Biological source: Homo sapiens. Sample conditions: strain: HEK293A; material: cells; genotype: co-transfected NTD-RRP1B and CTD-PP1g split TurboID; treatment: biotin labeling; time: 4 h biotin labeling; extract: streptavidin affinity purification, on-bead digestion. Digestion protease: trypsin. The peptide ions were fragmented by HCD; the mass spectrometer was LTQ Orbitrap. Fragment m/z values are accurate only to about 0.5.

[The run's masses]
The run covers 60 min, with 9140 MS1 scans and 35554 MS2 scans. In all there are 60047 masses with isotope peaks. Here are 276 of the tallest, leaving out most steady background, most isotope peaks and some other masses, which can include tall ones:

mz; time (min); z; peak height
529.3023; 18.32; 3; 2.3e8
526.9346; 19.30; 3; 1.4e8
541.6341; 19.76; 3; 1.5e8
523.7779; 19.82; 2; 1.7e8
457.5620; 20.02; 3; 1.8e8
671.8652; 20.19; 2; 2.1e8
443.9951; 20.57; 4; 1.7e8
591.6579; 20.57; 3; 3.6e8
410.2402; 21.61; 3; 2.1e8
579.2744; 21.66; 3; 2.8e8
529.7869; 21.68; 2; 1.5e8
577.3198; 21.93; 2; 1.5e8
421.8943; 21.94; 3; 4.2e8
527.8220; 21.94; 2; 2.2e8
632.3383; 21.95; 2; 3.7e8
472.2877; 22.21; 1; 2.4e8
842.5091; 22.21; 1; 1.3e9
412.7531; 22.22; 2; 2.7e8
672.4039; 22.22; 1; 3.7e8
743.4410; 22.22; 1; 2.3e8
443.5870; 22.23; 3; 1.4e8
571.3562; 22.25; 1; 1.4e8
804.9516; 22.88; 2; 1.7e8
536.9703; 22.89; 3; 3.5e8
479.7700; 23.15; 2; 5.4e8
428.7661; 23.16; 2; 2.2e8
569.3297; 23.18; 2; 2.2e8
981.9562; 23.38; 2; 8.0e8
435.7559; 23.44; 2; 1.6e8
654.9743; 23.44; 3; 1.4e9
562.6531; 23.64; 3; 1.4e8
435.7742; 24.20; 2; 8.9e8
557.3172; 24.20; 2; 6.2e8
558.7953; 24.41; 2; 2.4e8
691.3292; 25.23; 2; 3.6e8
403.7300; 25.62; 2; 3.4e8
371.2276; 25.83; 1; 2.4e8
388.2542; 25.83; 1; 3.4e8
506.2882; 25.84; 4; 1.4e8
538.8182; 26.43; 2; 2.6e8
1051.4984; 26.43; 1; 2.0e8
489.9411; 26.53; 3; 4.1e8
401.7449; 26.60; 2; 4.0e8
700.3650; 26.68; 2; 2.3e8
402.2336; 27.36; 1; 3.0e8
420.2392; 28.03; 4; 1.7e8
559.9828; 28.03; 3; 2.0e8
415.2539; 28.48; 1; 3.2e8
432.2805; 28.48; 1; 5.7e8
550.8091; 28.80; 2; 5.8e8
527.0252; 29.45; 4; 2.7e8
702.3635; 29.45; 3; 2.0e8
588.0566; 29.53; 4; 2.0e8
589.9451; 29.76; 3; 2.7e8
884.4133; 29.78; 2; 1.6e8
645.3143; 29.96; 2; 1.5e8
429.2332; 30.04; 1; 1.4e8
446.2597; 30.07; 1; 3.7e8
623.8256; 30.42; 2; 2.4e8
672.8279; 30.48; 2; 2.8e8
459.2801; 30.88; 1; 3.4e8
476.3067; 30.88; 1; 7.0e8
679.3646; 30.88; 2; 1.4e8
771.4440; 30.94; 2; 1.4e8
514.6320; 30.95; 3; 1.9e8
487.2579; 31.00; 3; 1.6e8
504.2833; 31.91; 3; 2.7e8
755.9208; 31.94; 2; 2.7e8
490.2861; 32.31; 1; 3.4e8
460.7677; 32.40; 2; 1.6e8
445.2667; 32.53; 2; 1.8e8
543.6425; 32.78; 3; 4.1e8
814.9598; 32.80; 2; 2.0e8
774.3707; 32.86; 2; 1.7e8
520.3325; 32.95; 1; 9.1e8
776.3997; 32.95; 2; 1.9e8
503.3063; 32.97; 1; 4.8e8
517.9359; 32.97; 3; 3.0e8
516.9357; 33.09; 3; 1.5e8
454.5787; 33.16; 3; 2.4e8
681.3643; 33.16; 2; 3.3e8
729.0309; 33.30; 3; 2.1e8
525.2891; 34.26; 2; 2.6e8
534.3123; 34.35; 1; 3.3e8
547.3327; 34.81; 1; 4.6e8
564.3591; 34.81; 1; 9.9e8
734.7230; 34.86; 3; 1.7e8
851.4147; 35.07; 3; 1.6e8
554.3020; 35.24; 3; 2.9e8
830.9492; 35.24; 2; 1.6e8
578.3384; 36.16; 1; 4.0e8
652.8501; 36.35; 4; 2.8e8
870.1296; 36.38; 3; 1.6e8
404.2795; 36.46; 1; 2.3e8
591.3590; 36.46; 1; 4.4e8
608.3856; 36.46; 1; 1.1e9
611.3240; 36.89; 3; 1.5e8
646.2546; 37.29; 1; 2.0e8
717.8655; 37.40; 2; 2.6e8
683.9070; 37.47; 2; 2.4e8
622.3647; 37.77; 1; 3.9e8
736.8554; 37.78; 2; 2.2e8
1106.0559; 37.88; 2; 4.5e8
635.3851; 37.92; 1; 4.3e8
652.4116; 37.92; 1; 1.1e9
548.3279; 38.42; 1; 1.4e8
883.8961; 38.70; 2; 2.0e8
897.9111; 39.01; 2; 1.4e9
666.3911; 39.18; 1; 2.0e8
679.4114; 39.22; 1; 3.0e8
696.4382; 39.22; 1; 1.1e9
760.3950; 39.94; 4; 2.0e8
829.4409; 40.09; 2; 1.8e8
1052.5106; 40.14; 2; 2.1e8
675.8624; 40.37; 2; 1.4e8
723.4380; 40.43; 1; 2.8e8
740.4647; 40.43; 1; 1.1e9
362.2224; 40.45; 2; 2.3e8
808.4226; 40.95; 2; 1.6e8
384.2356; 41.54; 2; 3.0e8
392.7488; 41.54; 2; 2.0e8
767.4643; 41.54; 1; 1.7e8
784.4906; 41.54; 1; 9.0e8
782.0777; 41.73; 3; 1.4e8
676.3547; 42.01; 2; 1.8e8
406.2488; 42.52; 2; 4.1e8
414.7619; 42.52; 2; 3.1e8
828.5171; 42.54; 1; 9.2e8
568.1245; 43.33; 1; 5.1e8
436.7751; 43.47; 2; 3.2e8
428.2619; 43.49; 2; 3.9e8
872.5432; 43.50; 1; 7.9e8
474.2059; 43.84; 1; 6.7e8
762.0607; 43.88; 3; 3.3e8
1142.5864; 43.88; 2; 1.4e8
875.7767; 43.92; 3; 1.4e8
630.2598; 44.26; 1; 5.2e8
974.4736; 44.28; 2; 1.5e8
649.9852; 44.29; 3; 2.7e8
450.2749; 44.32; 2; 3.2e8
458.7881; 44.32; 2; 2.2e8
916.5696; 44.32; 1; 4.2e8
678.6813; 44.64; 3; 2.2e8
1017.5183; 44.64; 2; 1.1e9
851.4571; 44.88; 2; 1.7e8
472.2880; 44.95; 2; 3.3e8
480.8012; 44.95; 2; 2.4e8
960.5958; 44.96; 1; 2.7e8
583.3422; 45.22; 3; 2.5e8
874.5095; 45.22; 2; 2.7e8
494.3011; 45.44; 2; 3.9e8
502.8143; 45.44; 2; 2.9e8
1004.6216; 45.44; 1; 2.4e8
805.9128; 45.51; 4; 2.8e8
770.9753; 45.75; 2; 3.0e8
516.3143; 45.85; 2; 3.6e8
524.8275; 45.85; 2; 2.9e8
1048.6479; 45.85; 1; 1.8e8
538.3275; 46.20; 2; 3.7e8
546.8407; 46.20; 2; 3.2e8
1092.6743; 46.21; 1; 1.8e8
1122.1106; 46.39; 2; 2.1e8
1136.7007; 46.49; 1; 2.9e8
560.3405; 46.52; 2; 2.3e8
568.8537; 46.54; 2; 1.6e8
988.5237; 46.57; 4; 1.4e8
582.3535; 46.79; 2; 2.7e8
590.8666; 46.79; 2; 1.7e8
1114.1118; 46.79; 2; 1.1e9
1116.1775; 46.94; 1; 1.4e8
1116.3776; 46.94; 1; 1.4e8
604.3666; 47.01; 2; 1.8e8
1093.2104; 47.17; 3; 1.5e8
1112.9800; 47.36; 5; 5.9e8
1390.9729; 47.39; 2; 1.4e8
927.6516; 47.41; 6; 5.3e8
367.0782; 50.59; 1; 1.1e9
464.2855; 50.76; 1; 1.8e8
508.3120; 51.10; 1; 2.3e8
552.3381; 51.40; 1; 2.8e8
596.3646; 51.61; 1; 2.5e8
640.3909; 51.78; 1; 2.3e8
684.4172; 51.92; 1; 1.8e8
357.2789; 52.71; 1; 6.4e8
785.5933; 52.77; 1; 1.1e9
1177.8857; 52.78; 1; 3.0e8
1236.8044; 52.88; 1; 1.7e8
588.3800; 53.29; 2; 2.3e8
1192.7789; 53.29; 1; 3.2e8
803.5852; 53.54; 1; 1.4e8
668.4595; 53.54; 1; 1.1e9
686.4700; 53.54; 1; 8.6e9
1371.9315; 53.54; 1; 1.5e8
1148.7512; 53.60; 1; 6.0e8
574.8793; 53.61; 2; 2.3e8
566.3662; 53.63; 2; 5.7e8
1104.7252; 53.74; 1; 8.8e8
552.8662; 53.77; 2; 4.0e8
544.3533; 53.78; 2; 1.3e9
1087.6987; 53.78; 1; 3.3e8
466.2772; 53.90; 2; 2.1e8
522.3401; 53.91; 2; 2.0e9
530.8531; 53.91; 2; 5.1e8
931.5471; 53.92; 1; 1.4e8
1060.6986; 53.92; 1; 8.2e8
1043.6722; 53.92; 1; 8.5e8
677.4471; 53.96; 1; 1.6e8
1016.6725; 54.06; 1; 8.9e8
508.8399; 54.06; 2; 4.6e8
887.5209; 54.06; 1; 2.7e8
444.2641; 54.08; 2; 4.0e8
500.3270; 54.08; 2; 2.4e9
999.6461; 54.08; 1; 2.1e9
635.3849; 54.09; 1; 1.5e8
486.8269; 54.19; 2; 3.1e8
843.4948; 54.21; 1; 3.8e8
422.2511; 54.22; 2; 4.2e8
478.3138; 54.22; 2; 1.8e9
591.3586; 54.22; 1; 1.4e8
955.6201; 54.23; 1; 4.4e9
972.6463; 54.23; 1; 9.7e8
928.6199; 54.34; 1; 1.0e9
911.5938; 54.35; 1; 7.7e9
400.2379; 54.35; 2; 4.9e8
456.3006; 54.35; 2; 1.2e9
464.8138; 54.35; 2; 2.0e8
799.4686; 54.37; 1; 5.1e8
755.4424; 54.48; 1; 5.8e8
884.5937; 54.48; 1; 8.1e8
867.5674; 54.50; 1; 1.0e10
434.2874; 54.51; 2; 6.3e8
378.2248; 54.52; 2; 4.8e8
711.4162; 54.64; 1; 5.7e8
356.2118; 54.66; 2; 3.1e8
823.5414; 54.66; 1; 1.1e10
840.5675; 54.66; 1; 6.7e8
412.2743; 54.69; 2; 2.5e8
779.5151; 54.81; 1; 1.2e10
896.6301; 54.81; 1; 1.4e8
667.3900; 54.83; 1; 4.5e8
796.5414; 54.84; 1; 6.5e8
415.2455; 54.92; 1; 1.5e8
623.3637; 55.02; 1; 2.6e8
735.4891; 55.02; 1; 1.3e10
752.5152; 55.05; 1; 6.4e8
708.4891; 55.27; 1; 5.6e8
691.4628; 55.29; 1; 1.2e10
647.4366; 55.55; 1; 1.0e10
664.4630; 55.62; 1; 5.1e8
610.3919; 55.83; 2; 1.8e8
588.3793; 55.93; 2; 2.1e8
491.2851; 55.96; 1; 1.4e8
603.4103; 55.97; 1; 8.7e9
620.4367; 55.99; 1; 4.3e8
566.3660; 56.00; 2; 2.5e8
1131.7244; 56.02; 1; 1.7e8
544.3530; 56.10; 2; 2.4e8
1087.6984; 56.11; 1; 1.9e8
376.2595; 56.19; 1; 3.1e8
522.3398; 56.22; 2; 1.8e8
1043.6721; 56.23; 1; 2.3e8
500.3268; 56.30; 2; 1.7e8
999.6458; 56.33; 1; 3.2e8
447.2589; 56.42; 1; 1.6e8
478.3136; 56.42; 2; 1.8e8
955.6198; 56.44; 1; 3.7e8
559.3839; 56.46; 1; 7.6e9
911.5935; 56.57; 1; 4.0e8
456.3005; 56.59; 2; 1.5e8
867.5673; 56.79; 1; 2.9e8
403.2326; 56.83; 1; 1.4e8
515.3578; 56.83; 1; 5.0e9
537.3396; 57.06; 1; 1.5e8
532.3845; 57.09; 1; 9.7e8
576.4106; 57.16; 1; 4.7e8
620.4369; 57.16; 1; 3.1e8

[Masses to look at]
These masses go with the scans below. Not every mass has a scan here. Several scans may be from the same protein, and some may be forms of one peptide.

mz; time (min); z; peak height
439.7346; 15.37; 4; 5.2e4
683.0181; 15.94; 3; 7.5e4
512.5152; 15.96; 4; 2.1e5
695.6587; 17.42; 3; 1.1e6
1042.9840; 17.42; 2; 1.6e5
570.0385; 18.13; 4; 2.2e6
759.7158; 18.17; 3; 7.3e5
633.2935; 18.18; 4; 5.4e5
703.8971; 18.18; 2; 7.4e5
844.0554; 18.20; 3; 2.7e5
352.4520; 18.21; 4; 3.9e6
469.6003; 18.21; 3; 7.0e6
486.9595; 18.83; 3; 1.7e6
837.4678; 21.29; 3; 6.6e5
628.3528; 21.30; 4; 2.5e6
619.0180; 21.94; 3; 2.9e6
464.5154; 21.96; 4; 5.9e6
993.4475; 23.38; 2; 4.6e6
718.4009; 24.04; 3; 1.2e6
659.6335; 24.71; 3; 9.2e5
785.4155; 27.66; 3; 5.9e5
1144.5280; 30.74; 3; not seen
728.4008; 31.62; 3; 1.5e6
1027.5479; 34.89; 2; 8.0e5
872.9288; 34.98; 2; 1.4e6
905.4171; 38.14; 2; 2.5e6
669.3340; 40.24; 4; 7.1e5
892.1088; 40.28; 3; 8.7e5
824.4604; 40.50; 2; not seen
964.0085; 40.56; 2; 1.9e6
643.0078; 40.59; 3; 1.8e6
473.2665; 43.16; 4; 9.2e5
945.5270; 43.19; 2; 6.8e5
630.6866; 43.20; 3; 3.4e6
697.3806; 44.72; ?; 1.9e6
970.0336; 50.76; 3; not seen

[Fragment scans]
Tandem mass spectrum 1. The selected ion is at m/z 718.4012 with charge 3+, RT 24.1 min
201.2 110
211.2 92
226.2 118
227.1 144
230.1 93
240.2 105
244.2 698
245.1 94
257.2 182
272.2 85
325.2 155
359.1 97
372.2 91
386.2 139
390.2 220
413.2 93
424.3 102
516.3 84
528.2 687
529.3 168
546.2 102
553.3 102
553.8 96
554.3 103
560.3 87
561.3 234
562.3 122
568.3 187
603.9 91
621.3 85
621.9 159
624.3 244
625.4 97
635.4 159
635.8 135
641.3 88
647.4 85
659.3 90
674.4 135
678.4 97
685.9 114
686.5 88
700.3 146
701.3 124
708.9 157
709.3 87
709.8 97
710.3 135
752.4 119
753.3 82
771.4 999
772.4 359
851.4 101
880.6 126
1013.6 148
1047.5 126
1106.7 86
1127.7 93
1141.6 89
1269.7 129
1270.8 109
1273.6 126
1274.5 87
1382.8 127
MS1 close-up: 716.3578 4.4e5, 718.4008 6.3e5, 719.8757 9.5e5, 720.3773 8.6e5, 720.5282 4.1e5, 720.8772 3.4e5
Ranked matches:
1. KKPVKVEAPEYIPISDDPK (0.99)
Fragment assignments: y7 = 771.4; y2 = 244.2; y7+i = 772.4; y5 = 561.3; b2 = 257.2; b11^2 = 635.4; b4^2 or y2-17 = 227.1; y7^2 = 386.2; y6 = 674.4; b11 = 1269.7; b12 = 1382.8; b8 = 880.6; y11 = 1273.6; y9 = 1047.5; y2-18 = 226.2; b11+i = 1270.8; b2-17 = 240.2; b10^2 = 554.3; b11^3 = 424.3; y15^2 = 851.4; y3 = 359.1; y11+i = 1274.5; b10 = 1106.7

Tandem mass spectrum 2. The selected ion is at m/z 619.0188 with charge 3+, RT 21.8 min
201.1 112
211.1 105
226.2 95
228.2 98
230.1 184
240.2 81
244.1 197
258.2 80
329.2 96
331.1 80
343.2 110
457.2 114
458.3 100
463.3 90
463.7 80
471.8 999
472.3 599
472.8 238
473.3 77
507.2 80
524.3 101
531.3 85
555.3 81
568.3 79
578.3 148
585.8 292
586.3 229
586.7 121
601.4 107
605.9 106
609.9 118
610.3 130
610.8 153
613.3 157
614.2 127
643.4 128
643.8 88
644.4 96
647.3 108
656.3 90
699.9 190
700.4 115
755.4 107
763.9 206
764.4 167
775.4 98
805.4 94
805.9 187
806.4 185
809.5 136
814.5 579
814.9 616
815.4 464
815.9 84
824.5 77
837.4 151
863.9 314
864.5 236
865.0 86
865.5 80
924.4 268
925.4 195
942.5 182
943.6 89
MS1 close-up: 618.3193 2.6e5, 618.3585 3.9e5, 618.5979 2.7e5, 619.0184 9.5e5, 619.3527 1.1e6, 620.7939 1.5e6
Ranked matches:
1. KVTQLDLDGPKELSRR (0.99)
Fragment assignments: y8^2 = 471.8; y14^2 = 814.9; y15^2 = 863.9; y10^2 = 585.8; y13^2 = 763.9; y12^2 = 699.9; y8 = 942.5; precursor-18^3 = 613.3; y11^2 or y5-17 = 643.4; b4 or b8^2 = 457.2; b6^2 = 343.2; b2-17 = 211.1; b2 = 228.2; b3 = 329.2; y8+i = 943.6; y4 = 531.3; y2 = 331.1

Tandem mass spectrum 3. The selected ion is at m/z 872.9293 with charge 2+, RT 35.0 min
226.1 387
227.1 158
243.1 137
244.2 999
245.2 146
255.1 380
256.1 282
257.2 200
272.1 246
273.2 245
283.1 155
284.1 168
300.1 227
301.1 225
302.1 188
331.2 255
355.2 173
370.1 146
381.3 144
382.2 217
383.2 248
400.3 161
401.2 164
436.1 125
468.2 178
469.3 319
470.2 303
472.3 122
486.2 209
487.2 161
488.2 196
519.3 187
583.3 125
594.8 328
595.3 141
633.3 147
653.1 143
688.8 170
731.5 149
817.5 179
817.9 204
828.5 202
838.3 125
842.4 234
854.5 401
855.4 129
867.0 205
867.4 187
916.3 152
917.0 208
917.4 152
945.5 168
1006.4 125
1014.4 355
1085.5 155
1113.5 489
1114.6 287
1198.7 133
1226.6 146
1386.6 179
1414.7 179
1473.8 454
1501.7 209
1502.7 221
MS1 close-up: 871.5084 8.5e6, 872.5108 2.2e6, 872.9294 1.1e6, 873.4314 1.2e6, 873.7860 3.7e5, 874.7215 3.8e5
Ranked matches:
1. (-17.03)-QGSWDSRDVVLSTSPK (0.99)
Fragment assignments: y2 = 244.2; b10 = 1113.5; y2-18 = 226.1; b9 = 1014.4; y11^2 = 594.8; b10+i = 1114.6; b3 = 256.1; y3 = 331.2; b14+i = 1502.7; b14 = 1501.7; y5 = 519.3; b13 = 1414.7; y15^2 = 817.5; y9 = 945.5; a10 = 1085.5; y7 = 731.5; b11 = 1226.6

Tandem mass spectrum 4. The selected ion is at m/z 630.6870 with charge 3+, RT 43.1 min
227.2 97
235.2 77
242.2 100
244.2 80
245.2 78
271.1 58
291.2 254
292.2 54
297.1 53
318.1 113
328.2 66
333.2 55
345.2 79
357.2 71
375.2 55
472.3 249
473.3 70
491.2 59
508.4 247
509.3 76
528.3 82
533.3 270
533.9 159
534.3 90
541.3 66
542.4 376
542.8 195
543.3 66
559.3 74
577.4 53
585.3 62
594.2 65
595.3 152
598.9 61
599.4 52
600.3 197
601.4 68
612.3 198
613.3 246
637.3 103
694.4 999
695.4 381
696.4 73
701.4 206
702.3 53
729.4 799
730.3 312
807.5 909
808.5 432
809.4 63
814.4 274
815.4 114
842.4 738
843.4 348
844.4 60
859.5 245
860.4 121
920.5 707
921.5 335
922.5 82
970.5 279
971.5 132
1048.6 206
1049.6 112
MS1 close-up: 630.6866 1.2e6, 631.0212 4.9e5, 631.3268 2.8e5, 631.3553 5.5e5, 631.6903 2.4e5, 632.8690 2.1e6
Ranked matches:
1. SRLDQELKLIGEYGLR (0.99)
Fragment assignments: y6 = 694.4; y7 = 807.5; b6 = 729.4; b7 = 842.4; y8 = 920.5; y7+i = 808.5; y6+i = 695.4; b9^2 = 542.4; b7+i = 843.4; y8+i = 921.5; b6+i = 730.3; b8 = 970.5; a7 = 814.4; b9-18^2 = 533.3; b4 = 472.3; y4 = 508.4; y9 = 1048.6; b5 = 600.3; b8+i = 971.5; y9+i = 1049.6; y5 = 637.3; b2-17 = 227.2; b2 = 244.2; y3 = 345.2; y4+i = 509.3; b3 = 357.2; b4+i = 473.3; b5+i = 601.4; y3-17 = 328.2; b10^2 = 598.9; y4-17 = 491.2; y2-17 = 271.1

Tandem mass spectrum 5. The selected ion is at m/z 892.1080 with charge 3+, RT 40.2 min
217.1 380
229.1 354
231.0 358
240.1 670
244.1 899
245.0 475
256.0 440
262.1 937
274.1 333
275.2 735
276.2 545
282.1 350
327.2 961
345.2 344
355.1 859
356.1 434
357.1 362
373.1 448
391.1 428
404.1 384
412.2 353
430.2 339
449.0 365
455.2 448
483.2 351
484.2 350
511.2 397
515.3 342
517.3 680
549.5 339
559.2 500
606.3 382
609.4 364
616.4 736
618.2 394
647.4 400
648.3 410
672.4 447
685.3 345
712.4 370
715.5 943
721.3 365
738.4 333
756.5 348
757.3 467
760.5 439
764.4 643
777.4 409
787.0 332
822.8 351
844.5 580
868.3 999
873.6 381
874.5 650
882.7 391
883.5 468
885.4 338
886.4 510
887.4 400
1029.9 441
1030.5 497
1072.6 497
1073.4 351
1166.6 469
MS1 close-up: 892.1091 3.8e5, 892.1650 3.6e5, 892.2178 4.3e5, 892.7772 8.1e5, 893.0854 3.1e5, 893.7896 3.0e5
Ranked matches:
1. ESGVAGDPWKEETDTDLEVVLEKK (0.90)
Fragment assignments: y6 = 715.5; y5 = 616.4; y2 = 275.2; y4 = 517.3; y7 = 844.5; precursor-18^3 = 886.4; y9 = 1072.6; b4 = 373.1; b19^2 or y17^2 = 1029.9; y3 = 404.1; b2 = 217.1; y9+i = 1073.4; b3 = 274.1

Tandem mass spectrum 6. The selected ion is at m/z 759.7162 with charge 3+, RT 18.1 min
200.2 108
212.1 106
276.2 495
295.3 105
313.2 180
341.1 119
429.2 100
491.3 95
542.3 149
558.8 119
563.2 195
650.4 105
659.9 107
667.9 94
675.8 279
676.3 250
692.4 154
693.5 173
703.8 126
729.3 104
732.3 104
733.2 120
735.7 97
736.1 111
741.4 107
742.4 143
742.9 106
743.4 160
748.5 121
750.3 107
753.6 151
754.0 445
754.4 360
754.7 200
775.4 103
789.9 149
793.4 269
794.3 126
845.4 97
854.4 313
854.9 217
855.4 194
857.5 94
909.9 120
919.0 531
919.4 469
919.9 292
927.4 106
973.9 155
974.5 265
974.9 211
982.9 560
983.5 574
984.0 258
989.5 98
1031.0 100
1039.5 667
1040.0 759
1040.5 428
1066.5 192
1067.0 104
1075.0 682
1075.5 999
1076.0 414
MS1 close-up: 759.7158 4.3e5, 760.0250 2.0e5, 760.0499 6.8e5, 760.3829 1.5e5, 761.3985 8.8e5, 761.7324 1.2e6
Ranked matches:
1. KALQEEIDRESGKTEASETR (0.99)
Fragment assignments: y19^2 = 1075.5; y18^2 = 1040.0; y17^2 = 983.5; y16^2 = 919.0; y2 = 276.2; precursor-18^3 = 754.0; y15^2 = 854.4; y12^2 = 675.8; y7 = 793.4; y5 = 563.2; b3 = 313.2; y18^3 = 693.5; y6 = 692.4; b9^2 or a5 = 542.3; y14^2 = 789.9; y7+i = 794.3; y13^2 = 733.2; b2 = 200.2; b13^2 = 742.9; b8 = 927.4; b11^2 = 650.4; b3-18 = 295.3; y7-18 = 775.4

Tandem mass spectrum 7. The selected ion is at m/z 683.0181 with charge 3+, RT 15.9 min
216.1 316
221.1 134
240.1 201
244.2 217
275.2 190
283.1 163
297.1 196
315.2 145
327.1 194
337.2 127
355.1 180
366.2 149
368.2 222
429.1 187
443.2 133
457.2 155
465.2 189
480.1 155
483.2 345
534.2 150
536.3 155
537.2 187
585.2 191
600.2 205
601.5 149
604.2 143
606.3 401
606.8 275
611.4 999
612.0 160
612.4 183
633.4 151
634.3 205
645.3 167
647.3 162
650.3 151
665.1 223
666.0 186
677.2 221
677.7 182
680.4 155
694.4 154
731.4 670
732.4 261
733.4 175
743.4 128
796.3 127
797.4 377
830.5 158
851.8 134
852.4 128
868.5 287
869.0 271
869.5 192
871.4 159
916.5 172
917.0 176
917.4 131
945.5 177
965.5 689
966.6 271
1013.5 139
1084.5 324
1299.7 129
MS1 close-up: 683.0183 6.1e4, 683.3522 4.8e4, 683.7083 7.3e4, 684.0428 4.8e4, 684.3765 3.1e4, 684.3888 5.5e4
Ranked matches:
1. NTETSKSPEKDVPMVEKK (0.99)
Fragment assignments: y16^3 = 611.4; y6 = 731.4; b10-18 = 1084.5; b2 = 216.1; y6+i = 732.4; precursor-18^3 = 677.2; y5 = 634.3; b3-18 = 327.1; y2 = 275.2; b4-17 = 429.1; y8 = 945.5; y16^2 = 917.0; y17^3 = 645.3; y7 = 830.5; a6 = 633.4; y11 = 1299.7; y15^2 = 852.4

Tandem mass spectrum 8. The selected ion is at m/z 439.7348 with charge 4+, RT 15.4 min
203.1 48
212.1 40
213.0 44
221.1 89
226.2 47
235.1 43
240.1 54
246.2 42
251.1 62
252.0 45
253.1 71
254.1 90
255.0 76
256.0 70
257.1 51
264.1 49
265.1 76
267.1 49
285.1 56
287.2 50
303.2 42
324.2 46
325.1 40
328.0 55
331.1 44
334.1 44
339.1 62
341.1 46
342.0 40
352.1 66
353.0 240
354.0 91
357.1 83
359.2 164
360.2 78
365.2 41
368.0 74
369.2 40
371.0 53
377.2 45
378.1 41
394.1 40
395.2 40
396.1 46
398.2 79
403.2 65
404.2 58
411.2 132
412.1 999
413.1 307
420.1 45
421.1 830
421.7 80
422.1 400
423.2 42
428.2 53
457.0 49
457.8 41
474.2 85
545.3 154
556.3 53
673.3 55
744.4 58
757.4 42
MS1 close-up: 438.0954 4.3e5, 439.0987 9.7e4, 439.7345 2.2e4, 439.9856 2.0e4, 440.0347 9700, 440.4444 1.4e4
Ranked matches:
1. M(+15.99)HLAGKTEQAKADLAR (0.99)
Fragment assignments: y3 = 359.2; y5 = 545.3; y11^3 = 411.2; y4 = 474.2; b3 = 398.2; y7 = 744.4; b2 = 285.1; y6 = 673.3; y2 = 246.2

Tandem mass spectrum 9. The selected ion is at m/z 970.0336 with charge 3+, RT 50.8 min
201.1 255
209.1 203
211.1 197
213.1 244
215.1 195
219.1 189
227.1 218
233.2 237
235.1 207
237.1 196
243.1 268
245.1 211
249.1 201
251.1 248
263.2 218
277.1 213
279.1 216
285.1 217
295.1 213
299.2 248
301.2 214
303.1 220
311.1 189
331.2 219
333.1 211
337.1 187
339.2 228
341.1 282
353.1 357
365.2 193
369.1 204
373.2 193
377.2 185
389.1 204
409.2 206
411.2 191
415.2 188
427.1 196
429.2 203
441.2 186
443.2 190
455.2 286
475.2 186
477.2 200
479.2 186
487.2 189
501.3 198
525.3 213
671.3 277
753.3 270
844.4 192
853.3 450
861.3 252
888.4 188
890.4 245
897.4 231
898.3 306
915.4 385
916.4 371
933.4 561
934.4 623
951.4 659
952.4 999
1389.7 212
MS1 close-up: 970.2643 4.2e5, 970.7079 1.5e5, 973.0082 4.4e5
Ranked matches: unidentified

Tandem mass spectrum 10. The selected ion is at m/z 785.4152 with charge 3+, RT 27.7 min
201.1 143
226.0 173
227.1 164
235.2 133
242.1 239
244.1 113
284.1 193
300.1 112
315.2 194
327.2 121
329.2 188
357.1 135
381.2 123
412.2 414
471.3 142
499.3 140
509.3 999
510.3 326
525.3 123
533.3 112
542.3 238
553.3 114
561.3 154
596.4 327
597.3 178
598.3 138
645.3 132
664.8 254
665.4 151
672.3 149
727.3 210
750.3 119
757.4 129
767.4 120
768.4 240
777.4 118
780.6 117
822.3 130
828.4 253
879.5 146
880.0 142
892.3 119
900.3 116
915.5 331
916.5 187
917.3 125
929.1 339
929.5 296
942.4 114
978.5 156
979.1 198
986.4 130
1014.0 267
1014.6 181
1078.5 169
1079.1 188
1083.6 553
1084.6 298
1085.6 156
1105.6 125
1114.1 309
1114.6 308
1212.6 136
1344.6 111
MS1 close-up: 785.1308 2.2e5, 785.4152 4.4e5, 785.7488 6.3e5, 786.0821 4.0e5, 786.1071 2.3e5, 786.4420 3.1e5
Ranked matches:
1. LKSPVLSNTTTEPASTMSPPPAK (0.98)
Fragment assignments: y5 = 509.3; y11 = 1083.6; y4 = 412.2; y9 = 915.5; y6 = 596.4; y5+i = 510.3; y11+i = 1084.6; y8 = 828.4; b2 = 242.1; y11^2 = 542.3; y7 = 727.3; y3 = 315.2; b3 = 329.2; y9+i = 916.5; y2-17 = 201.1; b17^2 = 880.0; y12 = 1212.6; y10 = 986.4; b5 = 525.3

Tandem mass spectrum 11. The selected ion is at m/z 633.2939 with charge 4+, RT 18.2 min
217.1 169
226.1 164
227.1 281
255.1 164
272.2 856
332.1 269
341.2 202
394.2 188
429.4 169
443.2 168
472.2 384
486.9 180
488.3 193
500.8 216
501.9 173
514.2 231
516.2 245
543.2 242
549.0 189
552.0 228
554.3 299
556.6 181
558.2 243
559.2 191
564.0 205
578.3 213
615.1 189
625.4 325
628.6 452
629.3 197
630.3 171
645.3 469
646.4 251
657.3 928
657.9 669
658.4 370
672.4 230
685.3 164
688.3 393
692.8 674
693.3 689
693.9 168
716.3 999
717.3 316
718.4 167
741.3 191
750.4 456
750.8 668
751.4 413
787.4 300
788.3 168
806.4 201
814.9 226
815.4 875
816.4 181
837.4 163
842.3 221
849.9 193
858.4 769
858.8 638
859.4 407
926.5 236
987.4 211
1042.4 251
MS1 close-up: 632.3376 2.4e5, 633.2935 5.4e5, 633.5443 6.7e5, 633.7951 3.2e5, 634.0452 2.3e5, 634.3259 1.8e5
Ranked matches:
1. SDSRAQAVSEDAGGNEGRAAEAEPR (0.99)
Fragment assignments: b7 = 716.3; y13^2 = 657.3; b8 = 815.4; y2 = 272.2; y17^2 = 858.4; y14^2 = 692.8; y15^2 = 750.8; b6 = 645.3; y4 = 472.2; b7+i = 717.3; a8 = 787.4; b6+i = 646.4; b10^2 = 516.2; y10^2 = 543.2; y6 = 672.4; y16^2 = 814.9; y15^3 = 500.8

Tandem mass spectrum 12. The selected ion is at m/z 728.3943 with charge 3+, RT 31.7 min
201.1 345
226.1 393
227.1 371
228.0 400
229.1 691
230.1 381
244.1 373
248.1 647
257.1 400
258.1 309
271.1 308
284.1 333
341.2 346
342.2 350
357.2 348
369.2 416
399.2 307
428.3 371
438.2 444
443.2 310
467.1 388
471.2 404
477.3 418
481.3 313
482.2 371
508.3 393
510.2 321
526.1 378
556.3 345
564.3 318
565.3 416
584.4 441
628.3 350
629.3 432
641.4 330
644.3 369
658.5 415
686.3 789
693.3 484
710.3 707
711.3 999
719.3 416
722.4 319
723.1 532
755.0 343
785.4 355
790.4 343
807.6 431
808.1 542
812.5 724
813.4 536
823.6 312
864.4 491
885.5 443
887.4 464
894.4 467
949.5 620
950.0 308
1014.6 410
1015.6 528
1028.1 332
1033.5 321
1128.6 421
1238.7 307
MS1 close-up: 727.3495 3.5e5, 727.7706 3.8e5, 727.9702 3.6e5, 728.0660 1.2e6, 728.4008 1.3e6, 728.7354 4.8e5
Ranked matches:
1. KGVEGLIDIENPN(+0.98)RVAQTTK (0.60)
2. KGVEGLIDIEN(+0.98)PNRVAQTTK (0.25)
Positional isomers that this scan does not fully resolve.
Fragment assignments, assuming the first: y12^2 = 686.3; b8 = 812.5; y2 = 248.1; y9 = 1015.6; y16^2 = 885.5; b6 = 584.4; y4 = 477.3; y10^2 = 565.3; b5 = 471.2; a3 = 257.1; y19^2 = 1028.1; precursor-18^3 = 722.4; y17^2 = 950.0

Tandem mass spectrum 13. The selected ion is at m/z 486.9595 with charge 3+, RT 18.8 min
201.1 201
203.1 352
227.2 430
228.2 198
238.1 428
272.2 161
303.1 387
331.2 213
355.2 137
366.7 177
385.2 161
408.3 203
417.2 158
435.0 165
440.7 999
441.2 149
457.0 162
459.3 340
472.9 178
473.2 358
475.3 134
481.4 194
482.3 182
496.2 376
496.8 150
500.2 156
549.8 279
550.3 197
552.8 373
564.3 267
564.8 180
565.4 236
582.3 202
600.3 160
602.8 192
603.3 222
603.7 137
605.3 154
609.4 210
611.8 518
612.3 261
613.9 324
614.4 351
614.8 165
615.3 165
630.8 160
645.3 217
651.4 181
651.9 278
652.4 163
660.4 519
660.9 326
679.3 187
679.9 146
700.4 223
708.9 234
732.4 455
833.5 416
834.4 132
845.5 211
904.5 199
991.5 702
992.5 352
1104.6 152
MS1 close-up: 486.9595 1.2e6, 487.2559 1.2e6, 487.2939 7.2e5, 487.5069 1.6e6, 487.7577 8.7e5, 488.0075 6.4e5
Ranked matches:
1. KLLLSATSGEKGVR (0.99)
Fragment assignments: y10 = 991.5; y7 = 732.4; y8 = 833.5; y10^2 = 496.2; y11^2 = 552.8; y10+i = 992.5; y4 = 459.3; y6 = 645.3; y3 = 331.2; y12^2 or b6-17 = 609.4; y9 = 904.5; b11^2 = 564.8; y7^2 = 366.7; y8^2 = 417.2; y11 = 1104.6; y4-18 = 441.2; b3 = 355.2; y8+i = 834.4

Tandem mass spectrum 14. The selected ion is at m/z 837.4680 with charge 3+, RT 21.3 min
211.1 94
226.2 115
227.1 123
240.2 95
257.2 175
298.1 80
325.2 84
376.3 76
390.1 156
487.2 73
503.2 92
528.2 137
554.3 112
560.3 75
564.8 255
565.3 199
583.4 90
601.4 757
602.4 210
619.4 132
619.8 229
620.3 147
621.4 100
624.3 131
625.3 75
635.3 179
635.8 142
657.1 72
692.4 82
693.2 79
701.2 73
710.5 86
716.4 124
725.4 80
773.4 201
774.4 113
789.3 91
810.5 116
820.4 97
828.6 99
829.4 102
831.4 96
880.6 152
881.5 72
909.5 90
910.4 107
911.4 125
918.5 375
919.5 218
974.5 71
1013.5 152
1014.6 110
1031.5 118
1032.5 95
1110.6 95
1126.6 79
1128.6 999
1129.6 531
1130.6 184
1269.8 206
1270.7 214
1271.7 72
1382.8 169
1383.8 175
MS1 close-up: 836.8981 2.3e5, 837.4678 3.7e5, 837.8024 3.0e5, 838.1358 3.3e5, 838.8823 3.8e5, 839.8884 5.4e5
Against scan 1, the neutral mass is about 357.20 Da heavier. The peaks in common include that scan's b2, b8, b11, b11^2 and b12. Shifted by that mass: that scan's y2 to 601.4 (y6 here), y3 to 716.4 (y7 here), y5 to 918.5 (y9 here), y6 to 1031.5 (y10 here), y7 to 1128.6 (y11 here).
Ranked matches:
1. KKPVKVEAPEYIPISDDPKASAK (0.98)
Fragment assignments: y11 = 1128.6; y6 = 601.4; y11+i = 1129.6; y9 = 918.5; y11^2 = 564.8; y9+i = 919.5; y6+i = 602.4; b11 = 1269.8; b11^2 = 635.3; b2 = 257.2; b12+i = 1383.8; b12 = 1382.8; y10-18 = 1013.5; b8 = 880.6; y7 = 716.4; b4^2 = 227.1; y10 = 1031.5; y8 = 831.4; b2-17 = 240.2; y10+i = 1032.5; y11-18 = 1110.6; y6-18 = 583.4; y4 = 376.3; y5-17 = 487.2; b8+i = 881.5

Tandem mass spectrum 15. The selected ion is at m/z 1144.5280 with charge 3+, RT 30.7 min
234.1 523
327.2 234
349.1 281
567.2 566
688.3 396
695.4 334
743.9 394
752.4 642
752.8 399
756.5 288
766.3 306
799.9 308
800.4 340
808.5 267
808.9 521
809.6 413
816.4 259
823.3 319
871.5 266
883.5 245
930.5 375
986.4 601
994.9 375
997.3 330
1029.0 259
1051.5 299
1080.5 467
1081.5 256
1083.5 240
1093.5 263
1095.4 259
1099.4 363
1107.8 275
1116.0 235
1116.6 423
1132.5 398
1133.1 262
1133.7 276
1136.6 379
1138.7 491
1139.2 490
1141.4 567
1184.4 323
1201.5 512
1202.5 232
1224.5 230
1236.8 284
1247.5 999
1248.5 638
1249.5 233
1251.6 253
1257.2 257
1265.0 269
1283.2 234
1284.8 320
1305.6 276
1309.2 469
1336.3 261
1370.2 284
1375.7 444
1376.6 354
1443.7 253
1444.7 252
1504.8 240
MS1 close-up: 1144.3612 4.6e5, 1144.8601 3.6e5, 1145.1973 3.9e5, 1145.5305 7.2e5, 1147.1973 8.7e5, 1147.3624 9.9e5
Ranked matches:
1. STSHFRTGEEDKKINEELESQYQQSMDSK (0.99)
Fragment assignments: b11 = 1247.5; b13^2 = 752.4; b11+i = 1248.5; y8 = 986.4; y5 = 567.2; y2 = 234.1; b14^2 = 808.9; y10 = 1201.5; precursor-18^3 = 1138.7; b12 = 1375.7; b10 = 1132.5; b12^2 or a6 = 688.3; b16^2 = 930.5; b17^2 = 994.9; b12+i = 1376.6; y6 = 695.4; y7 = 823.3; b14-18^2 = 799.9; b18^2 = 1051.5; y3 = 349.1; b22^2 = 1305.6; b21^3 = 816.4; y17^2 = 1029.0; y12 = 1443.7; y12+i = 1444.7; b19^2 = 1116.0; y10+i = 1202.5

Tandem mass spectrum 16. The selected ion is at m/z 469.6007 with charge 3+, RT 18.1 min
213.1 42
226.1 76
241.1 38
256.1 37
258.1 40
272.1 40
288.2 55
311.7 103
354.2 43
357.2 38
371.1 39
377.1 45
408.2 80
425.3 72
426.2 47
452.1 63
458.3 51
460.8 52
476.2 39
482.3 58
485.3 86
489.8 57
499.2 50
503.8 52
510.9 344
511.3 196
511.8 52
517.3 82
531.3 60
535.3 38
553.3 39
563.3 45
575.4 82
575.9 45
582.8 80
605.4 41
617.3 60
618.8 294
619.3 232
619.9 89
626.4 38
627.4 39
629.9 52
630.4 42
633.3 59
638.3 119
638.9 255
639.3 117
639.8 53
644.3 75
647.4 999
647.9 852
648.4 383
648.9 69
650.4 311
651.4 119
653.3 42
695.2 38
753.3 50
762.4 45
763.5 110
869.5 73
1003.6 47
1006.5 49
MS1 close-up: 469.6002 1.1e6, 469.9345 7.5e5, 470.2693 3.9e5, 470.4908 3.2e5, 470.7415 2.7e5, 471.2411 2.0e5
Ranked matches:
1. LGSETRLPQHIR (0.99)
Fragment assignments: y11^2 = 647.4; y8^2 = 510.9; y5 = 650.4; y10^2 = 618.8; y11-18^2 = 638.3; y5+i = 651.4; y6 = 763.5; y9^2 = 575.4; y3-17 = 408.2; b6 = 644.3; y3 = 425.3; y2 = 288.2; b3 = 258.1; y4 = 553.3; y4-18 = 535.3

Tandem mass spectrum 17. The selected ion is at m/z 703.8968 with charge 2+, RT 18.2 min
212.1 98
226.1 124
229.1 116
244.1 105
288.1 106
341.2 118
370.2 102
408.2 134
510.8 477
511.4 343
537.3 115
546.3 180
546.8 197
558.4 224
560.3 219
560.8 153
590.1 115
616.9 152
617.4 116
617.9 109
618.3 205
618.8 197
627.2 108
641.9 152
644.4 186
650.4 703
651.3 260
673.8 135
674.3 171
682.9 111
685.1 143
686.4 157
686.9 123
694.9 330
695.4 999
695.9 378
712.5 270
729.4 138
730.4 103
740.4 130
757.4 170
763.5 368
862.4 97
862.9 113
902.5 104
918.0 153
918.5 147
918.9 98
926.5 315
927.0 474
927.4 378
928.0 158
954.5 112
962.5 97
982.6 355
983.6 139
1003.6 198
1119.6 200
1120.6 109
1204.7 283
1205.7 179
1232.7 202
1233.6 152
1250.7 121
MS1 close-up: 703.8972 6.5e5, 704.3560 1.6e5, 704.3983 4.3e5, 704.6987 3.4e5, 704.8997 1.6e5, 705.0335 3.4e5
The same neutral mass as scan 16, in a different charge state and at about the same time. Shared peaks include scan 16's b6, y2, y5, y6 and y8^2.
Ranked matches:
1. LGSETRLPQHIR (0.99)
Fragment assignments: precursor-18^2 = 695.4; y5 = 650.4; y8^2 = 510.8; y6 = 763.5; b9 = 982.6; a11 = 1204.7; y5+i = 651.3; b11 = 1232.7; b10 = 1119.6; y8-17 = 1003.6; b6 = 644.4; b7 = 757.4; b11+i = 1233.6; b9+i = 983.6; a7 = 729.4; y3-17 = 408.2; b7-17 = 740.4; b10+i = 1120.6; b6-17 = 627.2; y2 = 288.1; y7-17 = 902.5

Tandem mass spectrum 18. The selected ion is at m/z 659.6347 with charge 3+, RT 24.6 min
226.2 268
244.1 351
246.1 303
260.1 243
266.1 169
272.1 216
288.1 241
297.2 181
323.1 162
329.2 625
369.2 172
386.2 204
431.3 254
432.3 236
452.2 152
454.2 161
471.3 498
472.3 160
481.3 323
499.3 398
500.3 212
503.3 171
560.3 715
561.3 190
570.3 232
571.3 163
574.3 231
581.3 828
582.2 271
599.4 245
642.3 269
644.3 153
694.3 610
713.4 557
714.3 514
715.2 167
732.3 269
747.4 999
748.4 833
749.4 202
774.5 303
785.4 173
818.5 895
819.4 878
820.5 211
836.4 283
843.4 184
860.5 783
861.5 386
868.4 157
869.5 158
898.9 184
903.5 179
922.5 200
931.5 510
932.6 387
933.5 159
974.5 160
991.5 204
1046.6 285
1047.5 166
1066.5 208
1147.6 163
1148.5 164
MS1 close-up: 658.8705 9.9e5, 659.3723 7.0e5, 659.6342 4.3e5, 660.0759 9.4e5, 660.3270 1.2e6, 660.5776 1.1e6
Ranked matches:
1. ASVRGSSEEDEDARTPDR (0.35)
Fragment assignments: y15^2 = 860.5; b5 = 471.3; b8 = 774.5; b11^2 or y15^3 = 574.3; y2-18 = 272.1; b9 = 903.5; y3-18 = 369.2; b11 = 1147.6; b7^2 or y5^2 = 323.1; b5-17 = 454.2; b5+i = 472.3; y5 = 644.3; b9^2 = 452.2

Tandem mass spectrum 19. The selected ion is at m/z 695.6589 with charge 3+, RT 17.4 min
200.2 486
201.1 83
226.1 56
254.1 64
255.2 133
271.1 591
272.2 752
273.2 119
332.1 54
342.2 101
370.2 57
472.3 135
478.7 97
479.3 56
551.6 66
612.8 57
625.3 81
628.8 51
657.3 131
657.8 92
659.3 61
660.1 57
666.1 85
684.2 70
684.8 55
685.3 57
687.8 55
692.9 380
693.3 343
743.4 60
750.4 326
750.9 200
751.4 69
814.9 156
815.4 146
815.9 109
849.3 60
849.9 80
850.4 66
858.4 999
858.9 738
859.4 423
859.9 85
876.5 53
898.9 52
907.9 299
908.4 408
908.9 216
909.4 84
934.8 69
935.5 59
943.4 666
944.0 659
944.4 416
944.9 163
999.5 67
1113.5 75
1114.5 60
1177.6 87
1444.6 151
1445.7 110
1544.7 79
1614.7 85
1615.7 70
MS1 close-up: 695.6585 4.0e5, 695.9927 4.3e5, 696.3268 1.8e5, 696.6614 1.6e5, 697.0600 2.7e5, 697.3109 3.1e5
Relative to scan 11, this peptide measures about 445.19 Da lighter. The peaks in common include that scan's y2, y4, y13^2, y14^2, y15^2, y16^2 and y17^2. Moved by the same mass: scan 11's b6 to 200.2 (b2 here), b7 to 271.1 (b3 here), b8 to 370.2 (b4 here).
Ranked matches:
1. AQAVSEDAGGNEGRAAEAEPR (0.99)
Fragment assignments: y17^2 = 858.4; y2 = 272.2; y19^2 = 943.4; b3 = 271.1; b2 = 200.2; y14^2 = 692.9; y15^2 = 750.4; y16^2 = 814.9; y4 = 472.3; y2-17 = 255.2; y13^2 = 657.3; a4 = 342.2; y9^2 = 478.7; y20-18^3 = 666.1; y17-18^2 = 849.3; y7 = 743.4; b4 = 370.2; y12^2 = 628.8

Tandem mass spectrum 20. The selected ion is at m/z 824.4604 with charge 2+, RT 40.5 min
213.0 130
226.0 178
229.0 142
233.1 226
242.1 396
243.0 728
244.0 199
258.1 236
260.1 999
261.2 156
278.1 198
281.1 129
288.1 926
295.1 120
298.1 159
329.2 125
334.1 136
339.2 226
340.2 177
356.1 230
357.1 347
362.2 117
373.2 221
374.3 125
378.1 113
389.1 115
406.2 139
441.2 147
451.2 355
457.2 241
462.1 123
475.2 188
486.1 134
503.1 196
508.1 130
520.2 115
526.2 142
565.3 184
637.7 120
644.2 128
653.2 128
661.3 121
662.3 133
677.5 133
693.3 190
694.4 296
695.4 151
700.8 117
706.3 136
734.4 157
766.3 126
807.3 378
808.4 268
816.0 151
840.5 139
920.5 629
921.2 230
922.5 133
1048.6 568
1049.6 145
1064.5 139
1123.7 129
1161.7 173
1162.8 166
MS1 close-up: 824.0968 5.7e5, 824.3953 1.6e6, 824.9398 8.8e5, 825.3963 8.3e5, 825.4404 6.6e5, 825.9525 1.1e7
Ranked matches:
1. LDQELKLIGEYGLR isolated at M+1 (0.99)
Fragment assignments: y2 = 288.1; y8 = 920.5; y9 = 1048.6; y7 = 807.3; b3 = 357.1; y6 = 694.4; b3-18 = 339.2; y10 = 1161.7; y6+i = 695.4; y9+i = 1049.6; b2 = 229.0; b7 = 840.5; b4 = 486.1; y4 = 508.1; a3 = 329.2

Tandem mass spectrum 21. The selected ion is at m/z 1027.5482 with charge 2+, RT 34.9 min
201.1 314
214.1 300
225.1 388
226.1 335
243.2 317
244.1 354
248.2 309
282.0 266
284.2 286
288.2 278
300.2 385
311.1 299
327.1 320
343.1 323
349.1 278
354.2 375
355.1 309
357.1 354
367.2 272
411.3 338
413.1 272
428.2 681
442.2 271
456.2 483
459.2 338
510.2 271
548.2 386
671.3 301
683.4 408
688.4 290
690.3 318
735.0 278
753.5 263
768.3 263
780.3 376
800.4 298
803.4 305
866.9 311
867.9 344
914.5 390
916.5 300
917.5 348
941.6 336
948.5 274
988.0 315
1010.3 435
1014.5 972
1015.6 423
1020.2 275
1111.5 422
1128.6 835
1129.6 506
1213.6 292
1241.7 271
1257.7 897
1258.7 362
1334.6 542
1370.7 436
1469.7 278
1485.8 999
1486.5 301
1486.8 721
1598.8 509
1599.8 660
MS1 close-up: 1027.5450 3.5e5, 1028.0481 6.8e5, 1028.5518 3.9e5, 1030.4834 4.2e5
Ranked matches:
1. GVEGLIDIENPNRVAQTTK (0.98)
Fragment assignments: y13 = 1485.8; y9 = 1014.5; y11 = 1257.7; y10 = 1128.6; a5 = 428.2; y14 = 1598.8; y10+i = 1129.6; b5 = 456.2; y12 = 1370.7; y9+i = 1015.6; y5 = 548.2; y11+i = 1258.7; y8 = 917.5; b4 = 343.1; y2 = 248.2; y7 = 803.4; y14^2 = 800.4; y3 = 349.1

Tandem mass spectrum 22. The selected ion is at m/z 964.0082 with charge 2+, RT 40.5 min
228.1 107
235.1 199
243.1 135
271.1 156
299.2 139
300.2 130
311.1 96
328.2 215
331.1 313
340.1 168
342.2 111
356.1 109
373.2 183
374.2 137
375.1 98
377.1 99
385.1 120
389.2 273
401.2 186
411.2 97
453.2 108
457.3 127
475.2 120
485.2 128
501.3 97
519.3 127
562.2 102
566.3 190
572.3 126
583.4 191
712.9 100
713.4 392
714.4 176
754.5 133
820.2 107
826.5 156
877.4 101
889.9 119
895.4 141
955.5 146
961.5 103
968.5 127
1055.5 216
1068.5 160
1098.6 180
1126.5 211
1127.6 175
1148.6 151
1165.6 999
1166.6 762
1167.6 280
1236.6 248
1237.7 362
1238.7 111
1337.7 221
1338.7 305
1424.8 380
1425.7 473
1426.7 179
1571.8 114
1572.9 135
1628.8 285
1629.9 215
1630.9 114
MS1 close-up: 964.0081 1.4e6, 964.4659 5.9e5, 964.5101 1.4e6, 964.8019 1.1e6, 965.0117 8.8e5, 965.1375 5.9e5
Ranked matches:
1. GAGLGFSTAPNKIFYIDR (0.99)
Fragment assignments: y9 = 1165.6; y9+i = 1166.6; y5 = 713.4; y12 = 1424.8; y14 = 1628.8; y10 = 1236.6; y11 = 1337.7; a5 = 328.2; y14+i = 1629.9; y9^2 = 583.4; y4 = 566.3; y5+i = 714.4; y8 = 1068.5; a4 = 271.1; y6 = 826.5; y9-17 = 1148.6; b4 = 299.2; y13+i = 1572.9; b6-18 = 485.2; b7-18 = 572.3; a6 = 475.2; y13 = 1571.8; b5 = 356.1; a7 = 562.2; y12^2 = 712.9

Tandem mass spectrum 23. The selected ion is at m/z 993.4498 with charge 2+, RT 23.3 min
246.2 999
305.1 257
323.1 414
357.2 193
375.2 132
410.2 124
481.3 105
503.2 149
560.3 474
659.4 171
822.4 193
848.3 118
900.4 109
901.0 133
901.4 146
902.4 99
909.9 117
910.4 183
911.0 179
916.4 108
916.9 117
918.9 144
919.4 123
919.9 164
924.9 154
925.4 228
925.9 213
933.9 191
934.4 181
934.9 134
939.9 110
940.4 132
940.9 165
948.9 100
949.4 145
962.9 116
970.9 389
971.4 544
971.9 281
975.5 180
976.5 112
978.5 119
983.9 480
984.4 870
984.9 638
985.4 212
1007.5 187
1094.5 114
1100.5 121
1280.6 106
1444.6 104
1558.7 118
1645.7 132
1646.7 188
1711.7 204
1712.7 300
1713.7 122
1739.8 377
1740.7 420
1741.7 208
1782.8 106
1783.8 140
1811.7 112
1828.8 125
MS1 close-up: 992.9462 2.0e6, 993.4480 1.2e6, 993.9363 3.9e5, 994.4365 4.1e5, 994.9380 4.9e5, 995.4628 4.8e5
Ranked matches: no reliable match

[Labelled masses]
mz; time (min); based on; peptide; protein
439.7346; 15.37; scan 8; M(+15.99)HLAGKTEQAKADLAR; PDAP1
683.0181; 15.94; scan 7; NTETSKSPEKDVPMVEKK; AP3D1
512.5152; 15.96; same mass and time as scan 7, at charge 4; NTETSKSPEKDVPMVEKK; AP3D1
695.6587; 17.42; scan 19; AQAVSEDAGGNEGRAAEAEPR; EIF3B
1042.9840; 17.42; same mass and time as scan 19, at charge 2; AQAVSEDAGGNEGRAAEAEPR; EIF3B
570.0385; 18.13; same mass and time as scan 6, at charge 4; KALQEEIDRESGKTEASETR; KNOP1
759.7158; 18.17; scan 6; KALQEEIDRESGKTEASETR; KNOP1
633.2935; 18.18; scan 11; SDSRAQAVSEDAGGNEGRAAEAEPR; EIF3B
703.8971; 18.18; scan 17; LGSETRLPQHIR; USP36
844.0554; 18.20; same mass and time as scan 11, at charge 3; SDSRAQAVSEDAGGNEGRAAEAEPR; EIF3B
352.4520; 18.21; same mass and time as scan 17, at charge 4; LGSETRLPQHIR; USP36
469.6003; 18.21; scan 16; LGSETRLPQHIR; USP36
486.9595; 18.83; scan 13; KLLLSATSGEKGVR; RBM28
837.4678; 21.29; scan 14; KKPVKVEAPEYIPISDDPKASAK; KNOP1
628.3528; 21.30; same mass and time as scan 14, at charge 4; KKPVKVEAPEYIPISDDPKASAK; KNOP1
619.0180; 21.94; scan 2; KVTQLDLDGPKELSRR; PDAP1
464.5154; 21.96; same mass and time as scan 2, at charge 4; KVTQLDLDGPKELSRR; PDAP1
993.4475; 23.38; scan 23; unlabelled; -
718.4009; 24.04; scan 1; KKPVKVEAPEYIPISDDPK; KNOP1
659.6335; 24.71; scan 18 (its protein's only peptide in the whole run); ASVRGSSEEDEDARTPDR (only a guess); LEMD2, if the peptide is right (rests on one peptide)
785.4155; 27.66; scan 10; LKSPVLSNTTTEPASTMSPPPAK; USP36
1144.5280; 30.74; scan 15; STSHFRTGEEDKKINEELESQYQQSMDSK; SMAP
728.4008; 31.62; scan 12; KGVEGLIDIENPN(+0.98)RVAQTTK (site uncertain); PDAP1
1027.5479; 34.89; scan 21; GVEGLIDIENPNRVAQTTK; PDAP1
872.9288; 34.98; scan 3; (-17.03)-QGSWDSRDVVLSTSPK; USP36
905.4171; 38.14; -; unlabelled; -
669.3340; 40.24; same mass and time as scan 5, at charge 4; ESGVAGDPWKEETDTDLEVVLEKK; KNOP1
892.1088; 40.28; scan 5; ESGVAGDPWKEETDTDLEVVLEKK; KNOP1
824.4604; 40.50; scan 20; LDQELKLIGEYGLR isolated at M+1; RPS9
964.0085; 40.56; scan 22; GAGLGFSTAPNKIFYIDR; KNOP1
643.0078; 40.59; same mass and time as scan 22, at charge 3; GAGLGFSTAPNKIFYIDR; KNOP1
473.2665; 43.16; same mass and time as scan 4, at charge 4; SRLDQELKLIGEYGLR; RPS9
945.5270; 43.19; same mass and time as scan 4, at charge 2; SRLDQELKLIGEYGLR; RPS9
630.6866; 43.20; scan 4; SRLDQELKLIGEYGLR; RPS9
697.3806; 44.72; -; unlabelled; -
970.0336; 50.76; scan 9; unlabelled; -

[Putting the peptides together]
- Scans 1, 5, 6, 14 and 22: 5 peptides of Lysine-rich nucleolar protein 1 (KNOP1, Q1ED39). These scans cover residues 245-267, 296-319, 333-352 and 431-448 of its 458 residues.
- Scans 2, 8, 12 and 21: 4 peptides of 28 kDa heat- and acid-stable phosphoprotein (PDAP1, Q13442). These scans cover residues 75-110 and 127-142 of its 181 residues.
- Scans 3, 10, 16 and 17: 3 peptides of Ubiquitin carboxyl-terminal hydrolase 36 (USP36, Q9P275). These scans cover residues 569-584, 665-687 and 823-834 of its 1123 residues.
- Scans 4 and 20: 2 peptides of Small ribosomal subunit protein uS4 (RPS9, P46781). These scans cover residues 23-38 of its 194 residues.
- Scans 11 and 19: 2 peptides of Eukaryotic translation initiation factor 3 subunit B (EIF3B, P55884). These scans cover residues 117-141 of its 814 residues.